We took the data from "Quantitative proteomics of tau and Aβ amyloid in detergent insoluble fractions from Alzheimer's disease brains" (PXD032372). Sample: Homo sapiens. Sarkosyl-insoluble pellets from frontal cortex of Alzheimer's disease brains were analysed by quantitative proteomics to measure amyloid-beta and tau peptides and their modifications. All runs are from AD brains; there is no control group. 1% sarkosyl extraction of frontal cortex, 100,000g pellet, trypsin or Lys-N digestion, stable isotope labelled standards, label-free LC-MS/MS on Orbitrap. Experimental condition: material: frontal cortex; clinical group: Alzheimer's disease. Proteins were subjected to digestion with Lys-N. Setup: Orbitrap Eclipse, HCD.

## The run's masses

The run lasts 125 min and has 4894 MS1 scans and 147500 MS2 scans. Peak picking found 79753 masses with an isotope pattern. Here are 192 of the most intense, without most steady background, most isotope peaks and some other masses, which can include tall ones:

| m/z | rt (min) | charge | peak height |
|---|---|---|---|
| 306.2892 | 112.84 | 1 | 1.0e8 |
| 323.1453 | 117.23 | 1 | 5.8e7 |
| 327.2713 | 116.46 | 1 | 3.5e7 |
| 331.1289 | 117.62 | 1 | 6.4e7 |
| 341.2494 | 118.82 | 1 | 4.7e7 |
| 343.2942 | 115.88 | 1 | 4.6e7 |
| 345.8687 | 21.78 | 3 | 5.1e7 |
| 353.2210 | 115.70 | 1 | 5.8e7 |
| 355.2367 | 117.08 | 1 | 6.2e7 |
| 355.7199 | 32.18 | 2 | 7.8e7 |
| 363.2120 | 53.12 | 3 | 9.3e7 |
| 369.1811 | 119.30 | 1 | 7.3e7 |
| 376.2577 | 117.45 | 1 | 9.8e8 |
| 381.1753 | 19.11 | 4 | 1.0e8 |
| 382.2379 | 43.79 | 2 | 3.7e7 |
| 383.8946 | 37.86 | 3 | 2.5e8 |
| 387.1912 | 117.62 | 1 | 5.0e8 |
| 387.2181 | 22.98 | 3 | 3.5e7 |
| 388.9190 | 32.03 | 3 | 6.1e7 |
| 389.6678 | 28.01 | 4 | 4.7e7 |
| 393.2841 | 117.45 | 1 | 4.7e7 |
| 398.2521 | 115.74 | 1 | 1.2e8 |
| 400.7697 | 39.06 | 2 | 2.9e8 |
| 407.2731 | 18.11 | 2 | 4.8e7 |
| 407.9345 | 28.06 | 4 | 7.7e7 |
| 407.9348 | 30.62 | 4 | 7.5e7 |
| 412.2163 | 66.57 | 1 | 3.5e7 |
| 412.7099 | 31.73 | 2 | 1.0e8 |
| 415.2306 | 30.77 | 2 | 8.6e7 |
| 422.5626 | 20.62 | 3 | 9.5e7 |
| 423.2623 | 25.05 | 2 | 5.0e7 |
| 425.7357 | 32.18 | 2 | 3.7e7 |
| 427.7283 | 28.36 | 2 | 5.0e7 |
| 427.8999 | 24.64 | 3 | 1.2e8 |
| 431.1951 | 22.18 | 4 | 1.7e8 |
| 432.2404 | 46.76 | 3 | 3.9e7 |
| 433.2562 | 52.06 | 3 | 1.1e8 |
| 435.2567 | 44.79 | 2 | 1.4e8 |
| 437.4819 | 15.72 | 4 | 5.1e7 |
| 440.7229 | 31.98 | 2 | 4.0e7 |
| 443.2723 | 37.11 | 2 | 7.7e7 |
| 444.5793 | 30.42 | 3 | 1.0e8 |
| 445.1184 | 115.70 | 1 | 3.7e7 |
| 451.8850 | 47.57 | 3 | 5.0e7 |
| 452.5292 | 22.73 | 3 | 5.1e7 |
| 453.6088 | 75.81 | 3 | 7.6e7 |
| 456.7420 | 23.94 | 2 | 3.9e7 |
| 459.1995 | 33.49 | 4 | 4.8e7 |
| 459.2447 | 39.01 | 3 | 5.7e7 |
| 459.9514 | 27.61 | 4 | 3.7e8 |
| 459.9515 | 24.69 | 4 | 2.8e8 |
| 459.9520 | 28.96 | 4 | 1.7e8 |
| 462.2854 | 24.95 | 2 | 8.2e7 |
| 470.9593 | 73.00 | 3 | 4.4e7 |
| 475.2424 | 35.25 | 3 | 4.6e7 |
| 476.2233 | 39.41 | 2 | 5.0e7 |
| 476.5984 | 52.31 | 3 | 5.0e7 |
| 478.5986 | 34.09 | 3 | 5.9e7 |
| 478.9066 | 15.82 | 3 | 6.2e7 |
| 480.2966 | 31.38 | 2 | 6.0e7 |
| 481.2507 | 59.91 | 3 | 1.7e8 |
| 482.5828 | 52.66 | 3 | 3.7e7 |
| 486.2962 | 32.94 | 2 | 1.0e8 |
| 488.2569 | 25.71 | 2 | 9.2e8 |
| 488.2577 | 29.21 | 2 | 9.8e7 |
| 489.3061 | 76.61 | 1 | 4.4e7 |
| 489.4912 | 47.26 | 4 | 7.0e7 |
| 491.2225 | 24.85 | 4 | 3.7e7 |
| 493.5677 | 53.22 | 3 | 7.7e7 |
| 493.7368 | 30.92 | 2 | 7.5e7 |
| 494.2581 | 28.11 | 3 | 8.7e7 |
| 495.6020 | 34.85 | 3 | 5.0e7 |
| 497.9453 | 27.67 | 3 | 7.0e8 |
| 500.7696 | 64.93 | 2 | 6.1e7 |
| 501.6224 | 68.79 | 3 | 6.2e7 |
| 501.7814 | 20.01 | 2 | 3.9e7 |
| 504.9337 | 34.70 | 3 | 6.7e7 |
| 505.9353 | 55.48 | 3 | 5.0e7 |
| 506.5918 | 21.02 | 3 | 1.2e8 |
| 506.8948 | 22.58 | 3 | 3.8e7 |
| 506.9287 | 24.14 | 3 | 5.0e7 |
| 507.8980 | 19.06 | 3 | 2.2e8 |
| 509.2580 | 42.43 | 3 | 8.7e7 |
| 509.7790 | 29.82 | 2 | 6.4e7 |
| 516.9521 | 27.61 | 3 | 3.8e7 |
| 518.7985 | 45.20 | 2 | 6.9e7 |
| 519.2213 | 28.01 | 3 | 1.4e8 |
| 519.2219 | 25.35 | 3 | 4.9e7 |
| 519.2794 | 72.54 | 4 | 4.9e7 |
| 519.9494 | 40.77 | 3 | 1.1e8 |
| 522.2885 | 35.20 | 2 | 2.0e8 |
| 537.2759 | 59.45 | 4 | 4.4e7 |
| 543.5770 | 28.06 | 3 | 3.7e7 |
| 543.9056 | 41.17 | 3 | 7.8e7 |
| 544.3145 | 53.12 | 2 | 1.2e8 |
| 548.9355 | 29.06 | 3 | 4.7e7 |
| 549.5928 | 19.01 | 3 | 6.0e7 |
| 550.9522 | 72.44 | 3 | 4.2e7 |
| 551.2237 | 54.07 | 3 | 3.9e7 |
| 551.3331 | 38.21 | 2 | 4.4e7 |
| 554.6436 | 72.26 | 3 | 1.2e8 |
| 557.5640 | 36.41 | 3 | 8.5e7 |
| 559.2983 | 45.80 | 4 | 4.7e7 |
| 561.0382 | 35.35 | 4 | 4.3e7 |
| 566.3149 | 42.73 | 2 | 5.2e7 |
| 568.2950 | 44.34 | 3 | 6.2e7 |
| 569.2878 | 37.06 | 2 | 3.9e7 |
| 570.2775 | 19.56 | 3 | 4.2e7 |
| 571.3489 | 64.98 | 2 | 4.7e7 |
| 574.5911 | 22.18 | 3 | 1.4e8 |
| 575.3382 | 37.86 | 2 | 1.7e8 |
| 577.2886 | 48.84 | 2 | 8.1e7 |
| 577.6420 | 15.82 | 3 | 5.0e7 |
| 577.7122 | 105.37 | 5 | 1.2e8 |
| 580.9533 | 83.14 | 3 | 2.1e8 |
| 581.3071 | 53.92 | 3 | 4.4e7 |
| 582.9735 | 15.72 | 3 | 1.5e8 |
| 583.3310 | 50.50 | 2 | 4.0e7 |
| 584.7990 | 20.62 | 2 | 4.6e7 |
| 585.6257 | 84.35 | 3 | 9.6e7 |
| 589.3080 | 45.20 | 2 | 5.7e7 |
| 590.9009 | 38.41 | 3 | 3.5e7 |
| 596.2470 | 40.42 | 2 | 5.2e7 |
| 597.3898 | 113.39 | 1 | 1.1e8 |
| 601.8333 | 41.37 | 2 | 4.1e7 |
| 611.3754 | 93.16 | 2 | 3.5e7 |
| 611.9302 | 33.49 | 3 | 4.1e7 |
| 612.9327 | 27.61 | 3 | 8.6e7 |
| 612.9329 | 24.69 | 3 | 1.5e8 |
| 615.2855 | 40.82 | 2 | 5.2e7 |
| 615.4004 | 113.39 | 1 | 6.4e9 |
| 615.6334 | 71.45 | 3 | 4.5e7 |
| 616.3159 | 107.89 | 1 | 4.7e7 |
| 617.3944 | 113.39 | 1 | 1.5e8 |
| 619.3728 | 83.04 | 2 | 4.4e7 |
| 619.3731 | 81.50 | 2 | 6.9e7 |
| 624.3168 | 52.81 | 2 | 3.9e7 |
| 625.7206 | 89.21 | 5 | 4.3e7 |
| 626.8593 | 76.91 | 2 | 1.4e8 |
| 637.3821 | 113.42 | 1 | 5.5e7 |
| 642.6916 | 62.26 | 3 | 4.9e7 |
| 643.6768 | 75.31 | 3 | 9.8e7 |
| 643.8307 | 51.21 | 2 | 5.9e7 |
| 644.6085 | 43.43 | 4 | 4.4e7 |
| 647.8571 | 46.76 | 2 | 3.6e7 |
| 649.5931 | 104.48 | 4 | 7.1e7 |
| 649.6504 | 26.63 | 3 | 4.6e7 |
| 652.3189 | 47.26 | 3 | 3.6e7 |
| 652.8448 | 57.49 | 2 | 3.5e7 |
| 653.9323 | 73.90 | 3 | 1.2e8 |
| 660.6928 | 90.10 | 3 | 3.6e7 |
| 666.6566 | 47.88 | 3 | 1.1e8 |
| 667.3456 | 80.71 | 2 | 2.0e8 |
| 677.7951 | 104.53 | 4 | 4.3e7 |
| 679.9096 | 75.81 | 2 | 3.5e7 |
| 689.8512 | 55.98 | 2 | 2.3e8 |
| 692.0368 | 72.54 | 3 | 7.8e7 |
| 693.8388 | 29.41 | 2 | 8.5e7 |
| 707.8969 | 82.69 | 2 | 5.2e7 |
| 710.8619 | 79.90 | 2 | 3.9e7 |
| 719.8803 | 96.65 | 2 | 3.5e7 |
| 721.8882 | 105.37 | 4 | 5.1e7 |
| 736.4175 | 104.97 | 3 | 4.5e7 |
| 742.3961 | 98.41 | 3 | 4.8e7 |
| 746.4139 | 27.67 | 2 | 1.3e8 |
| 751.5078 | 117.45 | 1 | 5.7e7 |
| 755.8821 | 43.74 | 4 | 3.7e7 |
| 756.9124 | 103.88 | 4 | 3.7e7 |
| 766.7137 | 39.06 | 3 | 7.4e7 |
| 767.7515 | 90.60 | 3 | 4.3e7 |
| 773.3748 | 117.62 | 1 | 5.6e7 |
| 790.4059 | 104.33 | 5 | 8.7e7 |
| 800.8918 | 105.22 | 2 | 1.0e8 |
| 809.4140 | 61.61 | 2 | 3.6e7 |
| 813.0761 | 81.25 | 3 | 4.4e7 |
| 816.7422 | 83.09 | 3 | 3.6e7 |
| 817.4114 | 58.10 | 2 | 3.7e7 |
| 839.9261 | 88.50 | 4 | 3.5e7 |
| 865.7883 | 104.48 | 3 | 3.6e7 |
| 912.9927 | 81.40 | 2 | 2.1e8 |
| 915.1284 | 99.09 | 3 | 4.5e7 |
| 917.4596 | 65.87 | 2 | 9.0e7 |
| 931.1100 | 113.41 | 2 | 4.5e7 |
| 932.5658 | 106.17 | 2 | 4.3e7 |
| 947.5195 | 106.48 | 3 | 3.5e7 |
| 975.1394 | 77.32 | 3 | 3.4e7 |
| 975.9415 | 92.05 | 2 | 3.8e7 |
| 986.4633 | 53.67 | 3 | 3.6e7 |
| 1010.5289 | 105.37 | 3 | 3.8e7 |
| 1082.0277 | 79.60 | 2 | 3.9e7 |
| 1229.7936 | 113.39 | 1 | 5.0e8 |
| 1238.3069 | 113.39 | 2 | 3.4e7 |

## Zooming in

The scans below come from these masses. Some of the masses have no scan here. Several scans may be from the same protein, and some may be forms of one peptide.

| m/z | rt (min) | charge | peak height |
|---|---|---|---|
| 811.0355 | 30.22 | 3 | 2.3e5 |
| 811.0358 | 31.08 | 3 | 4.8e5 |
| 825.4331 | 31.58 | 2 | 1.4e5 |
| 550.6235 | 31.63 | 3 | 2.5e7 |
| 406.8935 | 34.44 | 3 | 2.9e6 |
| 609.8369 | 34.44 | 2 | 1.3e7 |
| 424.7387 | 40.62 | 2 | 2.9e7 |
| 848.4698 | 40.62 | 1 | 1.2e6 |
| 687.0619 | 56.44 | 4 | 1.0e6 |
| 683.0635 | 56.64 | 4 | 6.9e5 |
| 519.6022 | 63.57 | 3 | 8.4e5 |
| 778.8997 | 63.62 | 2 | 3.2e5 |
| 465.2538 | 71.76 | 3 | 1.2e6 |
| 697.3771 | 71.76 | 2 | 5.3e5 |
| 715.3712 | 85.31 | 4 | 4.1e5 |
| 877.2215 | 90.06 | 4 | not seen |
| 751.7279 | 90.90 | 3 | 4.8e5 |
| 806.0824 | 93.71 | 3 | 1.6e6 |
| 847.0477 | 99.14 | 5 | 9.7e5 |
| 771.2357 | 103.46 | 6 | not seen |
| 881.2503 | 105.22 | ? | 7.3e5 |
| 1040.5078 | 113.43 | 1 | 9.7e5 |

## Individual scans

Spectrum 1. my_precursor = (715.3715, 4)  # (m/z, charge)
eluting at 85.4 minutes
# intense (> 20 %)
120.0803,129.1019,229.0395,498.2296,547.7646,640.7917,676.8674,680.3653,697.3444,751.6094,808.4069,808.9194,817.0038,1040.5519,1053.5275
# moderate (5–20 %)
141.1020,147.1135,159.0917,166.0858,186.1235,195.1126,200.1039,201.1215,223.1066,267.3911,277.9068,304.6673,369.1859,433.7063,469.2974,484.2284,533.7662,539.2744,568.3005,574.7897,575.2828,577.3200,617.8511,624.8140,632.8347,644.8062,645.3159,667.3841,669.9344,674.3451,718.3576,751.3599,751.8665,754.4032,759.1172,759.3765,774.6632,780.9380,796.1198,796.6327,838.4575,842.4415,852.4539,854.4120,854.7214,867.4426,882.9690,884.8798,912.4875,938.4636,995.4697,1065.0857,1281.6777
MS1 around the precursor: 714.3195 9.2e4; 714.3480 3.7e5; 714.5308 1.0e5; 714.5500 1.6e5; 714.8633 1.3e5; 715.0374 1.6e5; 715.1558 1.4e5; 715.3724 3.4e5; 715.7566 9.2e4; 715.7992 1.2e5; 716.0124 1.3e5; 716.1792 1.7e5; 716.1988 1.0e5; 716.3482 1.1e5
Proposed sequence: LRSNHEEEVADLLAQIQASHITVER 99%
From: Neurofilament medium polypeptide (NEFM, P07197)
Annotation:
912.4875	y8
1040.5519	y9
577.3200	y10 2+
1281.6777	y11
676.8674	y12 2+
882.9690	y16 2+
304.6673	b5 2+
369.1859	b6 2+
433.7063	b7 2+
995.4697	b8
498.2296	b8 2+
547.7646	b9 2+
640.7917	b11 2+
697.3444	b12 2+
852.4539	b23 3+
632.8347	y11-NH3 2+
780.9380	y14-H2O 2+
838.4575	y15-H2O 2+

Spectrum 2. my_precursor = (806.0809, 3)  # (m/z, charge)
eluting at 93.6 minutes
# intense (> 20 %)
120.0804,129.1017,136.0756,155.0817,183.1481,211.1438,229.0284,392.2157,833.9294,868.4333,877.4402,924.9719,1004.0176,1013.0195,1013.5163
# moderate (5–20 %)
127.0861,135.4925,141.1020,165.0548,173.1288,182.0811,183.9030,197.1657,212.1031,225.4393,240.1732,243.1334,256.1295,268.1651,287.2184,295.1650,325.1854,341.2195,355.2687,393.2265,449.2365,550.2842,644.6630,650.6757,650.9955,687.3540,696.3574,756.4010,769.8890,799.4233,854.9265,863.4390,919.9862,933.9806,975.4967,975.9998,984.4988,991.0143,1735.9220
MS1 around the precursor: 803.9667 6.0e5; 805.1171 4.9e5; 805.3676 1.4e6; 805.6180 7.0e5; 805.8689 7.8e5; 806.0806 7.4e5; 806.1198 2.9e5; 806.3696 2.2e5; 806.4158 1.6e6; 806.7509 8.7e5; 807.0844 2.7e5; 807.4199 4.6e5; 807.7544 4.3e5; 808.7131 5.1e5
Proposed sequence: KLLEGEETRFSTFAGSITGPLY 99%
From: Neurofilament medium polypeptide (NEFM, P07197)
Annotation:
182.0811	y1
295.1650	y2
392.2157	y3
449.2365	y4
550.2842	y5
355.2687	b3
799.4233	b7
696.3574	b12 2+
769.8890	b13 2+
833.9294	b15 2+
877.4402	b16 2+
933.9806	b17 2+
984.4988	b18 2+
1013.0195	b19 2+
687.3540	b12-H2O 2+
868.4333	b16-H2O 2+
924.9719	b17-H2O 2+
975.4967	b18-H2O 2+
975.9998	b18-NH3 2+
1004.0176	b19-H2O 2+
127.0861	GP-CO internal
155.0817	GP internal
183.1481	PL-CO internal
211.1438	PL internal
243.1334	LE internal
256.1295	TGP internal
268.1651	GPL internal
120.0804	immonium F
136.0756	immonium Y
1013.5163	b19 2+ isotope

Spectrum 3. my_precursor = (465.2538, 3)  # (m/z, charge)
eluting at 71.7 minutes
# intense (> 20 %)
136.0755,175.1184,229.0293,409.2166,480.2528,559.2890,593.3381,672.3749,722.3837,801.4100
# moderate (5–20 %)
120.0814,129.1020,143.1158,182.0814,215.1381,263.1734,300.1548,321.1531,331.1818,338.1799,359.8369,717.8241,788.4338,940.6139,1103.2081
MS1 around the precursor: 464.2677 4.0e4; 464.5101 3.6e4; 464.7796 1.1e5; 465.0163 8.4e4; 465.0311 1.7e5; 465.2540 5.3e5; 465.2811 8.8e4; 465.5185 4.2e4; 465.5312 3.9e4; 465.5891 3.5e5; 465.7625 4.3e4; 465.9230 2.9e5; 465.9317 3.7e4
Proposed sequence: KMALDIEIAAYR 99%
From: Neurofilament medium polypeptide (NEFM, P07197) (or a close relative)
Annotation:
175.1184	y1
338.1799	y2
409.2166	y3
480.2528	y4
593.3381	y5
722.3837	y6
331.1818	b3
559.2890	b5
672.3749	b6
801.4100	b7
321.1531	y2-NH3
300.1548	ALD internal
136.0755	immonium Y

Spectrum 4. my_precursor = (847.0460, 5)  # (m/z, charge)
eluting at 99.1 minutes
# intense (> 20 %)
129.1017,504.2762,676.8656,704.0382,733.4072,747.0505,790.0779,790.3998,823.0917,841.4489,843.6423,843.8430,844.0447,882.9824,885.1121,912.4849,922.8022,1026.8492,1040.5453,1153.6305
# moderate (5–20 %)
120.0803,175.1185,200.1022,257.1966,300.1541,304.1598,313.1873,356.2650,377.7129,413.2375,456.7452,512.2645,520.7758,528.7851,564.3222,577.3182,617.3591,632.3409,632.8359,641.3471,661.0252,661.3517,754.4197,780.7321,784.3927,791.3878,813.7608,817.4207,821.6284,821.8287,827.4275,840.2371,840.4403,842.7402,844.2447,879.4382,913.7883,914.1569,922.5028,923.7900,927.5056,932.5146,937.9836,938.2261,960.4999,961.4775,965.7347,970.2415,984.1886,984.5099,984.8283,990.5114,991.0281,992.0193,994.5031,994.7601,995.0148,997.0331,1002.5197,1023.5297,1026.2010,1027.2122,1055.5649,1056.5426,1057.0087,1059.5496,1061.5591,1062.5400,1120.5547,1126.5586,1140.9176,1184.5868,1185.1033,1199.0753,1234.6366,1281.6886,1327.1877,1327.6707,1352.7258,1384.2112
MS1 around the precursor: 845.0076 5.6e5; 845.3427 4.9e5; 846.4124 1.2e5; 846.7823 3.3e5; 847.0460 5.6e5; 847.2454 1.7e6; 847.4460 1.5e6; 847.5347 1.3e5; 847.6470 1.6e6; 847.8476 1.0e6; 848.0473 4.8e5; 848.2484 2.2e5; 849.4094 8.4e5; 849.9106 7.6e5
Compared with scan 1, this peptide measures about 1372.74 Da heavier. The peaks in common include that scan's y8, y9, y10 2+, y11, y12 2+ and y16 2+. Shifted by that mass, divided by the ion's charge: that scan's b5 2+ to 991.0281 (b17 2+ here), b8 2+ to 1184.5868 (b20 2+ here).
Proposed sequence: KKVQSLQDEVAFLRSNHEEEVADLLAQIQASHITVER 99%
From: Neurofilament medium polypeptide (NEFM, P07197)
Annotation:
175.1185	y1
304.1598	y2
504.2762	y4
617.3591	y5
754.4197	y6
377.7129	y6 2+
841.4489	y7
912.4849	y8
456.7452	y8 2+
1040.5453	y9
520.7758	y9 2+
1153.6305	y10
577.3182	y10 2+
1281.6886	y11
641.3471	y11 2+
1352.7258	y12
676.8656	y12 2+
733.4072	y13 2+
882.9824	y16 2+
932.5146	y17 2+
997.0331	y18 2+
1061.5591	y19 2+
1002.5197	y26 3+
1026.2010	y27 3+
257.1966	b2
129.1017	b2 2+
356.2650	b3
528.7851	b9 2+
922.5028	b16 2+
991.0281	b17 2+
661.0252	b17 3+
704.0382	b18 3+
747.0505	b19 3+
1184.5868	b20 2+
823.0917	b21 3+
885.1121	b23 3+
922.8022	b24 3+
960.4999	b25 3+
512.2645	y9-NH3 2+
632.3409	y11-H2O 2+
632.8359	y11-NH3 2+
843.6423	prec-NH3 5+
200.1022	AQ internal
300.1541	EVA internal
313.1873	LAQ internal
413.2375	ADLL internal
120.0803	immonium F
843.8430	prec-NH3 5+ isotope
844.0447	prec-NH3 5+ 2nd isotope
844.2447	prec-NH3 5+ 3rd isotope

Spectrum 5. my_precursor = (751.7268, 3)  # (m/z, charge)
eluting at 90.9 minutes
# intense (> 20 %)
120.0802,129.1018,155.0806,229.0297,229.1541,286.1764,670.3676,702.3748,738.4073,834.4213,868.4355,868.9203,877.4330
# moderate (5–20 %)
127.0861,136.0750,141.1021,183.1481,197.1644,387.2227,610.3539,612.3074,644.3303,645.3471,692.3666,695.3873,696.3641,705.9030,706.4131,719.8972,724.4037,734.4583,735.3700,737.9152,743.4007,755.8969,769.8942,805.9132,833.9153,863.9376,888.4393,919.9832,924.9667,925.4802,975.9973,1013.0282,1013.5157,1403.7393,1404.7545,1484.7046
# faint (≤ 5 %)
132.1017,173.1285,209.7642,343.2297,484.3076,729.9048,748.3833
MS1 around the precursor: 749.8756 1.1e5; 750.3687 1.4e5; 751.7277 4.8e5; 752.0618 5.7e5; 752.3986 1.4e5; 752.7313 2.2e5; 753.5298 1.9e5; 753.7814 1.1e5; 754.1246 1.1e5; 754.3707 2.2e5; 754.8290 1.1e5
Relative to scan 2, the neutral mass is about 163.06 Da lighter. Recurring here: scan 2's b12 2+, b13 2+, b15 2+, b16 2+ and b19 2+. Moved by the same mass: scan 2's y2 to 132.1017 (y1 here), y3 to 229.1541 (y2 here), y4 to 286.1764 (y3 here), y5 to 387.2227 (y4 here).
Proposed sequence: KLLEGEETRFSTFAGSITGPL 99%
From: Neurofilament medium polypeptide (NEFM, P07197)
Annotation:
132.1017	y1
229.1541	y2
286.1764	y3
387.2227	y4
484.3076	b4
670.3676	b6
696.3641	b12 2+
769.8942	b13 2+
833.9153	b15 2+
877.4330	b16 2+
1013.0282	b19 2+
868.4355	b16-H2O 2+
868.9203	b16-NH3 2+
924.9667	b17-H2O 2+
925.4802	b17-NH3 2+
975.9973	b18-NH3 2+
127.0861	GP-CO internal
155.0806	GP internal
120.0802	immonium F
834.4213	b15 2+ isotope

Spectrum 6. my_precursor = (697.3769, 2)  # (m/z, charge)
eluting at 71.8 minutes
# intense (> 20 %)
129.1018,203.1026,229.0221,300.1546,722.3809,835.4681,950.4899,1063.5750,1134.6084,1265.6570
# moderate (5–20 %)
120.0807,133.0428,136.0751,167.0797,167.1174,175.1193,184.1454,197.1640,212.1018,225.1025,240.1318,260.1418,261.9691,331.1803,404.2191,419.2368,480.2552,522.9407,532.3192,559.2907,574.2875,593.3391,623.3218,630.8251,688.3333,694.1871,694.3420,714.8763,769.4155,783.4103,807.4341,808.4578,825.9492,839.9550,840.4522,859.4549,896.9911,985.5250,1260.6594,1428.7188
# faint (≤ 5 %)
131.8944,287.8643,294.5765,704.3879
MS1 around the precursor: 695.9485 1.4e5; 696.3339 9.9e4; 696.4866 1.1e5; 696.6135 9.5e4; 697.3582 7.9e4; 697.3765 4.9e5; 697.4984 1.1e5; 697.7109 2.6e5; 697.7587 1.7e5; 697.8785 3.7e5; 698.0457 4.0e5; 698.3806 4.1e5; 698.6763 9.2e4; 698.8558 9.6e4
The same neutral mass as scan 3, in a different charge state and at about the same time. Shared peaks include scan 3's b3, b5, y1, y4, y5 and y6.
Proposed sequence: KMALDIEIAAYR 99%
From: Neurofilament medium polypeptide (NEFM, P07197) (or a close relative)
Annotation:
175.1193	y1
480.2552	y4
593.3391	y5
722.3809	y6
835.4681	y7
950.4899	y8
1063.5750	y9
1134.6084	y10
1265.6570	y11
260.1418	b2
331.1803	b3
559.2907	b5
985.5250	b9
783.4103	b7-H2O
300.1546	ALD internal
136.0751	immonium Y

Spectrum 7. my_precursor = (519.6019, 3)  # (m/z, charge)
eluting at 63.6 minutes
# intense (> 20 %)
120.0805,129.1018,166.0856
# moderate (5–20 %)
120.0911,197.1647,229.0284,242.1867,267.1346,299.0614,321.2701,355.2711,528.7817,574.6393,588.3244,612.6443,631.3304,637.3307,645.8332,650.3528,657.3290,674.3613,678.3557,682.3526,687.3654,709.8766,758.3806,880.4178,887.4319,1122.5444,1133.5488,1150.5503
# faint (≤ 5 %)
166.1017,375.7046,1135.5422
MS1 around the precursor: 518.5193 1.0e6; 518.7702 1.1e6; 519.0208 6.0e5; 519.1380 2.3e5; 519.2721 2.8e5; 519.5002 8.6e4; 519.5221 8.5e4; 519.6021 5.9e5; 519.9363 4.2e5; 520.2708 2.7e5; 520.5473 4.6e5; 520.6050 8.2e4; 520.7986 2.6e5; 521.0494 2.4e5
Proposed sequence: KLLEGEETRFSTF 99%
From: Neurofilament medium polypeptide (NEFM, P07197)
Annotation:
166.0856	y1
267.1346	y2
657.3290	y5
758.3806	y6
887.4319	y7
242.1867	b2
355.2711	b3
528.7817	b9 2+
645.8332	b11 2+
637.3307	b11-NH3 2+
687.3654	b12-H2O 2+
120.0805	immonium F

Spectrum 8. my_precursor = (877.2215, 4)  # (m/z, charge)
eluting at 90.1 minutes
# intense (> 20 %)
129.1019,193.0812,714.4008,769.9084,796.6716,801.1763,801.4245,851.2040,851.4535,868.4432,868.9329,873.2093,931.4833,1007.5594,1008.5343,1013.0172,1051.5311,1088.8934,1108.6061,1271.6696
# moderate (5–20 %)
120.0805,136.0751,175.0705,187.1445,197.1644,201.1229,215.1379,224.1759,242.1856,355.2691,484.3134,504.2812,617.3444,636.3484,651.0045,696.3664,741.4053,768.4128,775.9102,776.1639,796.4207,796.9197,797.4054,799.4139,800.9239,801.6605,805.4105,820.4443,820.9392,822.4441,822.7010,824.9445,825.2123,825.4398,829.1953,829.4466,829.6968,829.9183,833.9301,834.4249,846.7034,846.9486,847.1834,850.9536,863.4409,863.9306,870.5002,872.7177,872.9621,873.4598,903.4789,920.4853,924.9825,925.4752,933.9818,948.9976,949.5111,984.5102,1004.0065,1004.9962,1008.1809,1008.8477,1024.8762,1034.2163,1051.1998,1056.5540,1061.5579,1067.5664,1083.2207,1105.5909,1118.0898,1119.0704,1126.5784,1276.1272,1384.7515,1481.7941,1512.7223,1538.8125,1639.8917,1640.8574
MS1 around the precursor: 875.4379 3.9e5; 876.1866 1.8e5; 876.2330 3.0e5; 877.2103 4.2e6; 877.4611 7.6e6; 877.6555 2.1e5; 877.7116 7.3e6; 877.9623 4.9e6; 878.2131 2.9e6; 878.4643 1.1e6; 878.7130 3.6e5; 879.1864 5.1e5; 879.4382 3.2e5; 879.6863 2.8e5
Relative to scan 2, the neutral mass is about 1089.64 Da heavier. Recurring here: that scan's b3, b7, b12 2+, b15 2+, b17 2+, b18 2+ and b19 2+. Shifted by that mass: that scan's y5 to 1639.8917 (y15 here).
Proposed sequence: KLLEGEETRFSTFAGSITGPLYTHRPPITISS 90%
From: Neurofilament medium polypeptide (NEFM, P07197)
Annotation:
193.0812	y2
617.3444	y6
714.4008	y7
870.5002	y8
1007.5594	y9
504.2812	y9 2+
1108.6061	y10
1271.6696	y11
636.3484	y11 2+
1384.7515	y12
1481.7941	y13
741.4053	y13 2+
1639.8917	y15
820.4443	y15 2+
920.4853	y17 2+
948.9976	y18 2+
768.4128	y22 3+
1008.1809	y28 3+
1051.1998	y29 3+
1088.8934	y30 3+
1126.5784	y31 3+
242.1856	b2
355.2691	b3
484.3134	b4
799.4139	b7
1056.5540	b9
696.3664	b12 2+
1538.8125	b13
769.9084	b13 2+
805.4105	b14 2+
833.9301	b15 2+
933.9818	b17 2+
984.5102	b18 2+
1013.0172	b19 2+
1061.5579	b20 2+
1118.0898	b21 2+
931.4833	b25 3+
1067.5664	b29 3+
175.0705	y2-H2O
224.1759	b2-H2O
796.4207	b14-H2O 2+
868.4432	b16-H2O 2+
868.9329	b16-NH3 2+
924.9825	b17-H2O 2+
925.4752	b17-NH3 2+
1004.0065	b19-H2O 2+
872.7177	prec-H2O 4+
872.9621	prec-NH3 4+
187.1445	IT-CO internal
201.1229	SI internal
215.1379	IT internal
120.0805	immonium F
136.0751	immonium Y
820.9392	y15 2+ isotope
834.4249	b15 2+ isotope
873.2093	prec-NH3 4+ isotope
873.4598	prec-NH3 4+ 2nd isotope
1051.5311	y29 3+ isotope

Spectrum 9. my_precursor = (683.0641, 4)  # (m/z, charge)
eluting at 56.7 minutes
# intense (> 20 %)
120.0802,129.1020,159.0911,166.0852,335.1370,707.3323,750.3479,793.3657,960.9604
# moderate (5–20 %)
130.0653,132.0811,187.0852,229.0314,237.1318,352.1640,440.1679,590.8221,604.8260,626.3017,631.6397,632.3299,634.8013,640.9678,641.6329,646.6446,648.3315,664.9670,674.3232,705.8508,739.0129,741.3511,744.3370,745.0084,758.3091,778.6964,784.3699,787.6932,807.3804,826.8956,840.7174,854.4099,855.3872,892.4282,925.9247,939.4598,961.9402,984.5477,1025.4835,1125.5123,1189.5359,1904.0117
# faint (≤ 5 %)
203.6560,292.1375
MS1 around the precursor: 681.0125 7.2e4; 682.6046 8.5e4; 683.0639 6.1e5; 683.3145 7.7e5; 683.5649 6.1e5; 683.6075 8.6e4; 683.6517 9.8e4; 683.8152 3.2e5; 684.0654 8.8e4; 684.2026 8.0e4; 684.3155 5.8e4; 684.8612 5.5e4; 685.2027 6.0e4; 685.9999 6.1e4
Proposed sequence: KEIRSQLESHSDQNMHQAEEWF 99%
From: Neurofilament medium polypeptide (NEFM, P07197)
Annotation:
166.0852	y1
352.1640	y2
984.5477	b8
604.8260	b10 2+
648.3315	b11 2+
705.8508	b12 2+
826.8956	b14 2+
892.4282	b15 2+
960.9604	b16 2+
640.9678	b16 3+
707.3323	b18 3+
750.3479	b19 3+
1189.5359	b20 2+
793.3657	b20 3+
855.3872	b21 3+
120.0802	immonium F
159.0911	immonium W

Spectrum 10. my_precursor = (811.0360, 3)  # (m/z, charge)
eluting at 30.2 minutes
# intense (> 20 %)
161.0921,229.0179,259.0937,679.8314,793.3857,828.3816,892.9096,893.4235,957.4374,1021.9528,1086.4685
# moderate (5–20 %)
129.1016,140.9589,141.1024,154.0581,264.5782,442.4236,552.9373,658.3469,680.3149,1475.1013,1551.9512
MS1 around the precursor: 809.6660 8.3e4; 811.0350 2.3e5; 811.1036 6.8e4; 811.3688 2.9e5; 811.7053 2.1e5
Proposed sequence: no confident match

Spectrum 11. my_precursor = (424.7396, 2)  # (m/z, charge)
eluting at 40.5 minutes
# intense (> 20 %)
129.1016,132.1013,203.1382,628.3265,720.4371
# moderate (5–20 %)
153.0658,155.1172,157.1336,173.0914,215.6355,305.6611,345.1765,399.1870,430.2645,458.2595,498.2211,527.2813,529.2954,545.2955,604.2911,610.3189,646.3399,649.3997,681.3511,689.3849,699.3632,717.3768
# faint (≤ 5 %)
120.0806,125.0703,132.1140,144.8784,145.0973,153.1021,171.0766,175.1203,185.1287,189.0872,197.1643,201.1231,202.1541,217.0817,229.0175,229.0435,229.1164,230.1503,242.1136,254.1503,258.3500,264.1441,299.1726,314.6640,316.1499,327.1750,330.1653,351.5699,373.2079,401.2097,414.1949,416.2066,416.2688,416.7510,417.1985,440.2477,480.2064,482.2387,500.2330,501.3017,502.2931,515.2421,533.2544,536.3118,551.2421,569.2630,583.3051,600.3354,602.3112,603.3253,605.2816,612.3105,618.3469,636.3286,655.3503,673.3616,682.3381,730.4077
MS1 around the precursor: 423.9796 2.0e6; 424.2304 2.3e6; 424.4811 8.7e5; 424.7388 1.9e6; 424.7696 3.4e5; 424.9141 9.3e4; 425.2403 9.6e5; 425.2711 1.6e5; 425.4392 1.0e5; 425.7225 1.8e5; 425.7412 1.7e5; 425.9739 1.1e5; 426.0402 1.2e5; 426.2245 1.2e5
Proposed sequence: KTDISTAL 99%
From: Neurofilament medium polypeptide (NEFM, P07197)
Annotation:
132.1013	y1
203.1382	y2
230.1503	b2
345.1765	b3
458.2595	b4
545.2955	b5
646.3399	b6
717.3768	b7
185.1287	y2-H2O
373.2079	y4-H2O
440.2477	b4-H2O
527.2813	b5-H2O
264.1441	b5-H2O 2+
628.3265	b6-H2O
314.6640	b6-H2O 2+
699.3632	b7-H2O
202.1541	a2
430.2645	a4
618.3469	a6
689.3849	a7
145.0973	TA-CO internal
171.0766	ST-H2O internal
173.0914	TA internal
189.0872	ST internal
201.1231	IS internal
217.0817	TD internal
229.1164	DI internal
316.1499	DIS internal
330.1653	TDI internal
417.1985	TDIS internal

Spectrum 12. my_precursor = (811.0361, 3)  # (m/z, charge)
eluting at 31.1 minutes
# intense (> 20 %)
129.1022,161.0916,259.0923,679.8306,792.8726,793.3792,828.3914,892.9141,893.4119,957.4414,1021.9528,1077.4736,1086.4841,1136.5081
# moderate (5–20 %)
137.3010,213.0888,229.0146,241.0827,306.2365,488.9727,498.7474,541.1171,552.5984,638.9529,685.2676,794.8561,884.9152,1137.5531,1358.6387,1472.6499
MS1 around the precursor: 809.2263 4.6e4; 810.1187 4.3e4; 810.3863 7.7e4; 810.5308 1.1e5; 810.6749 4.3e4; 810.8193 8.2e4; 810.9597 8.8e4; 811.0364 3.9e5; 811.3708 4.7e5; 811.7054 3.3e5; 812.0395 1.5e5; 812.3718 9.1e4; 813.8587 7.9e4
Proposed sequence: KK(cam)EAAEEKEEEPEAEEEEVAA 10%; else KKEAAEEK(cam)EEEPEAEEEEVAA 10%; else KKEAAE(cam)EKEEEPEAEEEEVAA 10%; else KKEAAEE(cam)KEEEPEAEEEEVAA 10%
From: Neurofilament medium polypeptide (NEFM, P07197), if the peptide is right
Annotation under the best match:
161.0916	y2
794.8561	y14 2+
1358.6387	b11
679.8306	b11 2+
792.8726	b13 2+
828.3914	b14 2+
892.9141	b15 2+
957.4414	b16 2+
1021.9528	b17 2+
1086.4841	b18 2+
1077.4736	b18-H2O 2+
241.0827	EE-H2O internal
259.0923	EE internal
685.2676	PEAEEE internal
793.3792	b13 2+ isotope
893.4119	b15 2+ isotope

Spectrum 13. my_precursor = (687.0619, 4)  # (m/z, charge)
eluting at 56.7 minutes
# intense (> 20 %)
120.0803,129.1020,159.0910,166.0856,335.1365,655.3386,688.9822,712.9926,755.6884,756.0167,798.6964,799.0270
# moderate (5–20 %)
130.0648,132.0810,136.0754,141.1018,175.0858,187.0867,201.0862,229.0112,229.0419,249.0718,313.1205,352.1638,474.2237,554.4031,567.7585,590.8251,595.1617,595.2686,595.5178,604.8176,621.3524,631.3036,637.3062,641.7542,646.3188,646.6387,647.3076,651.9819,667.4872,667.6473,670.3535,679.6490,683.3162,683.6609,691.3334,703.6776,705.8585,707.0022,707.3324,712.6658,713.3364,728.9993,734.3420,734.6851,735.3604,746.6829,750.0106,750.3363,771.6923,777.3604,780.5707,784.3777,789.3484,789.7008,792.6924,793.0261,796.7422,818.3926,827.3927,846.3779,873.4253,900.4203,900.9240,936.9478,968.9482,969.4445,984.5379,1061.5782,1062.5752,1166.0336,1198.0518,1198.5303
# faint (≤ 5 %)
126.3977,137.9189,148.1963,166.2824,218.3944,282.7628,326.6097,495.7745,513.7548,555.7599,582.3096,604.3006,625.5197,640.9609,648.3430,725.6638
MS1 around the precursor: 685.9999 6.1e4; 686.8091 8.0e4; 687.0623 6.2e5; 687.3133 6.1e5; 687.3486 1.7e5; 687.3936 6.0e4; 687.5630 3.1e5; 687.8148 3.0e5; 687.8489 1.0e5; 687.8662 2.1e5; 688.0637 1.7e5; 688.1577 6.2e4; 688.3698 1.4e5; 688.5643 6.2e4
Relative to scan 9, this peptide measures about 15.99 Da heavier. The peaks in common include scan 9's b8, b10 2+, b11 2+, b12 2+, y1 and y2. Moved by the same mass, divided by the ion's charge: that scan's b15 2+ to 900.4203, b16 2+ to 968.9482, b18 3+ to 712.6658, b19 3+ to 755.6884, b20 3+ to 798.6964.
Proposed sequence: KEIRSQLESHSDQNM(ox)HQAEEWF 99%
From: Neurofilament medium polypeptide (NEFM, P07197)
Annotation:
166.0856	y1
352.1638	y2
984.5379	b8
604.8176	b10 2+
648.3430	b11 2+
705.8585	b12 2+
900.4203	b15 2+
968.9482	b16 2+
688.9822	b17 3+
712.6658	b18 3+
755.6884	b19 3+
798.6964	b20 3+
818.3926	b14-NH3 2+
120.0803	immonium F
159.0910	immonium W
756.0167	b19 3+ isotope
799.0270	b20 3+ isotope
900.9240	b15 2+ isotope
969.4445	b16 2+ isotope
Probably co-isolated: KKALLLLC(cam)GEDD (2+, m/z 687.87): y2 249.0718, b5 554.4031, y5 595.1617, b6 667.4872, b7 780.5707

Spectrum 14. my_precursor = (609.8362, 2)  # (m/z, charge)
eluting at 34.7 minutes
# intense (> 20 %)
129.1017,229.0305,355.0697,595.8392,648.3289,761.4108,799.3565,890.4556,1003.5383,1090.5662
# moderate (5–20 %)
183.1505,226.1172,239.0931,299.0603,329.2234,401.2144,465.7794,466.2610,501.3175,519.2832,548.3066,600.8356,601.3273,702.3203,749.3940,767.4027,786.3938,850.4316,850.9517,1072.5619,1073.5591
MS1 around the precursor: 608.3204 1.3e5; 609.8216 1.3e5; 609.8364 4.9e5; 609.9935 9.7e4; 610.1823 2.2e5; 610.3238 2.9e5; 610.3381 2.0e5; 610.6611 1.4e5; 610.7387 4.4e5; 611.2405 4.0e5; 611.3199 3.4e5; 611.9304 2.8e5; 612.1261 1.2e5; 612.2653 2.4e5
Proposed sequence: KSIELESVRGT 99%
From: Neurofilament medium polypeptide (NEFM, P07197)
Annotation:
519.2832	y5
648.3289	y6
761.4108	y7
890.4556	y8
1003.5383	y9
1090.5662	y10
1072.5619	y10-H2O
1073.5591	y10-NH3
600.8356	prec-H2O 2+
601.3273	prec-NH3 2+

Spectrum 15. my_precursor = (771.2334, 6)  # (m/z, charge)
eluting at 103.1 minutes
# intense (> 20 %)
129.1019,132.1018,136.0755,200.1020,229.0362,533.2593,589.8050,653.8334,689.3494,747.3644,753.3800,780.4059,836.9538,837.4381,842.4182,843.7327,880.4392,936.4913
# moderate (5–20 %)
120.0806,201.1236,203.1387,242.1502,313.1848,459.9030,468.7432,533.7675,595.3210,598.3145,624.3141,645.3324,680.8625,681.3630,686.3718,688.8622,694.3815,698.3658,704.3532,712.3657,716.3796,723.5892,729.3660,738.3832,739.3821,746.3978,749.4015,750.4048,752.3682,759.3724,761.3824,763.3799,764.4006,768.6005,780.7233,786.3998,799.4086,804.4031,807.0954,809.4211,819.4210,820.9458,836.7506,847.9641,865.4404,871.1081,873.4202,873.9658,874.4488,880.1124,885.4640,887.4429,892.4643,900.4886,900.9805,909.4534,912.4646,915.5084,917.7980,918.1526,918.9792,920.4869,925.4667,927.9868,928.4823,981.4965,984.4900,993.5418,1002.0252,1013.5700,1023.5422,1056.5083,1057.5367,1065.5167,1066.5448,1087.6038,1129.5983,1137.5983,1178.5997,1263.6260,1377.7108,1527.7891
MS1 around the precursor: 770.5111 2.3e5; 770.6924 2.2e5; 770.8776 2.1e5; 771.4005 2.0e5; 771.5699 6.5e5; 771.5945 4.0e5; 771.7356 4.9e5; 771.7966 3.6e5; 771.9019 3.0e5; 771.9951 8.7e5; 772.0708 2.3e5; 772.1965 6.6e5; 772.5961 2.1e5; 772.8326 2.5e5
Proposed sequence: KVQSLQDEVAFLRSNHEEEVADLLAQIQASHITVERKDYL 90%
From: Neurofilament medium polypeptide (NEFM, P07197)
Annotation:
132.1018	y1
694.3815	y5
1023.5422	y8
680.8625	y11 2+
716.3796	y12 2+
780.4059	y13 2+
836.9538	y14 2+
900.9805	y15 2+
936.4913	y16 2+
928.4823	b8
704.3532	b18 3+
747.3644	b19 3+
842.4182	b22 3+
880.1124	b23 3+
917.7980	b24 3+
892.4643	y15-NH3 2+
927.9868	y16-NH3 2+
749.4015	b13-NH3 2+
313.1848	LAQ internal
120.0806	immonium F
136.0755	immonium Y
681.3630	y11 2+ isotope
880.4392	b23 3+ isotope

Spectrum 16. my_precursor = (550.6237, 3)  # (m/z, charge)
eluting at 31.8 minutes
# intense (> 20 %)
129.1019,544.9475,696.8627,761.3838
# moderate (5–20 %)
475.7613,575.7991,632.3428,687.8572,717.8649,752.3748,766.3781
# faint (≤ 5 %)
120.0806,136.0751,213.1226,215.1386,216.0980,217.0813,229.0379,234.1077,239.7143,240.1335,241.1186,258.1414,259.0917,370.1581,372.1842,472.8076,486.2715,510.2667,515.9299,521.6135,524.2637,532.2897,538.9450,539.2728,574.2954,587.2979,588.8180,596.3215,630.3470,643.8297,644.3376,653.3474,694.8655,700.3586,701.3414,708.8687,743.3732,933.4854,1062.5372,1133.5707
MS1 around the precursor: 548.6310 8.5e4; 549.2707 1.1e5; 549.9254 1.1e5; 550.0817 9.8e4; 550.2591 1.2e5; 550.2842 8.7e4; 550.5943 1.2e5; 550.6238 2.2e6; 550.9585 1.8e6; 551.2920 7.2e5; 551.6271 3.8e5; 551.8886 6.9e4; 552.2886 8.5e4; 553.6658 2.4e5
Proposed sequence: KEEIAEYRRQLQS 99%
From: Neurofilament medium polypeptide (NEFM, P07197)
Annotation:
234.1077	y2
475.7613	y7 2+
575.7991	y9 2+
632.3428	y10 2+
696.8627	y11 2+
761.3838	y12 2+
258.1414	b2
216.0980	y2-H2O
217.0813	y2-NH3
933.4854	y7-NH3
1062.5372	y8-NH3
1133.5707	y9-NH3
687.8572	y11-H2O 2+
752.3748	y12-H2O 2+
240.1335	b2-H2O
241.1186	b2-NH3
370.1581	b3-NH3
643.8297	b10-NH3 2+
544.9475	prec-NH3 3+
259.0917	EE internal
136.0751	immonium Y

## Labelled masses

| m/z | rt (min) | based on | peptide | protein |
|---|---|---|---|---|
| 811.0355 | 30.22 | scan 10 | no label | - |
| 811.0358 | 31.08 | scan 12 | KK(cam)EAAEEKEEEPEAEEEEVAA (only a guess) | NEFM, if the peptide is right |
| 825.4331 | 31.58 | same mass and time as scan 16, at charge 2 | KEEIAEYRRQLQS | NEFM |
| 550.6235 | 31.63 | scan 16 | KEEIAEYRRQLQS | NEFM |
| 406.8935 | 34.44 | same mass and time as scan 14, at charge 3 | KSIELESVRGT | NEFM |
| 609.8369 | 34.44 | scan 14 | KSIELESVRGT | NEFM |
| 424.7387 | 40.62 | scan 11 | KTDISTAL | NEFM |
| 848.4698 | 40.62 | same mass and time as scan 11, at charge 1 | KTDISTAL | NEFM |
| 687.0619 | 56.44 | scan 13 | KEIRSQLESHSDQNM(ox)HQAEEWF | NEFM |
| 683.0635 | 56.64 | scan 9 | KEIRSQLESHSDQNMHQAEEWF | NEFM |
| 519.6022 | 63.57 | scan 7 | KLLEGEETRFSTF | NEFM |
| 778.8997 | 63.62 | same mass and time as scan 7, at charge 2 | KLLEGEETRFSTF | NEFM |
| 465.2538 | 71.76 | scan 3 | KMALDIEIAAYR | NEFM (or a close relative) |
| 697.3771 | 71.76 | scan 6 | KMALDIEIAAYR | NEFM (or a close relative) |
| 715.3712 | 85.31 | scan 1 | LRSNHEEEVADLLAQIQASHITVER | NEFM |
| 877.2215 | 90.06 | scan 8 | KLLEGEETRFSTFAGSITGPLYTHRPPITISS | NEFM |
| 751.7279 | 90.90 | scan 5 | KLLEGEETRFSTFAGSITGPL | NEFM |
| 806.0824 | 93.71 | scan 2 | KLLEGEETRFSTFAGSITGPLY | NEFM |
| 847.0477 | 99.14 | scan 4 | KKVQSLQDEVAFLRSNHEEEVADLLAQIQASHITVER | NEFM |
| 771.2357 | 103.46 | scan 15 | KVQSLQDEVAFLRSNHEEEVADLLAQIQASHITVERKDYL | NEFM |
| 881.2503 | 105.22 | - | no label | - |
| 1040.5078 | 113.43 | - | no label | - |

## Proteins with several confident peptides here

- Scans 1, 2, 3, 4, 5, 6, 7, 8, 9, 11, 13, 14, 15 and 16: 12 peptides of Neurofilament medium polypeptide (NEFM, P07197). These scans cover residues 222-292, 314-337 and 391-434 of its 916 residues. 1 of the peptides could also come from a close relative. Scan 12 may belong here too.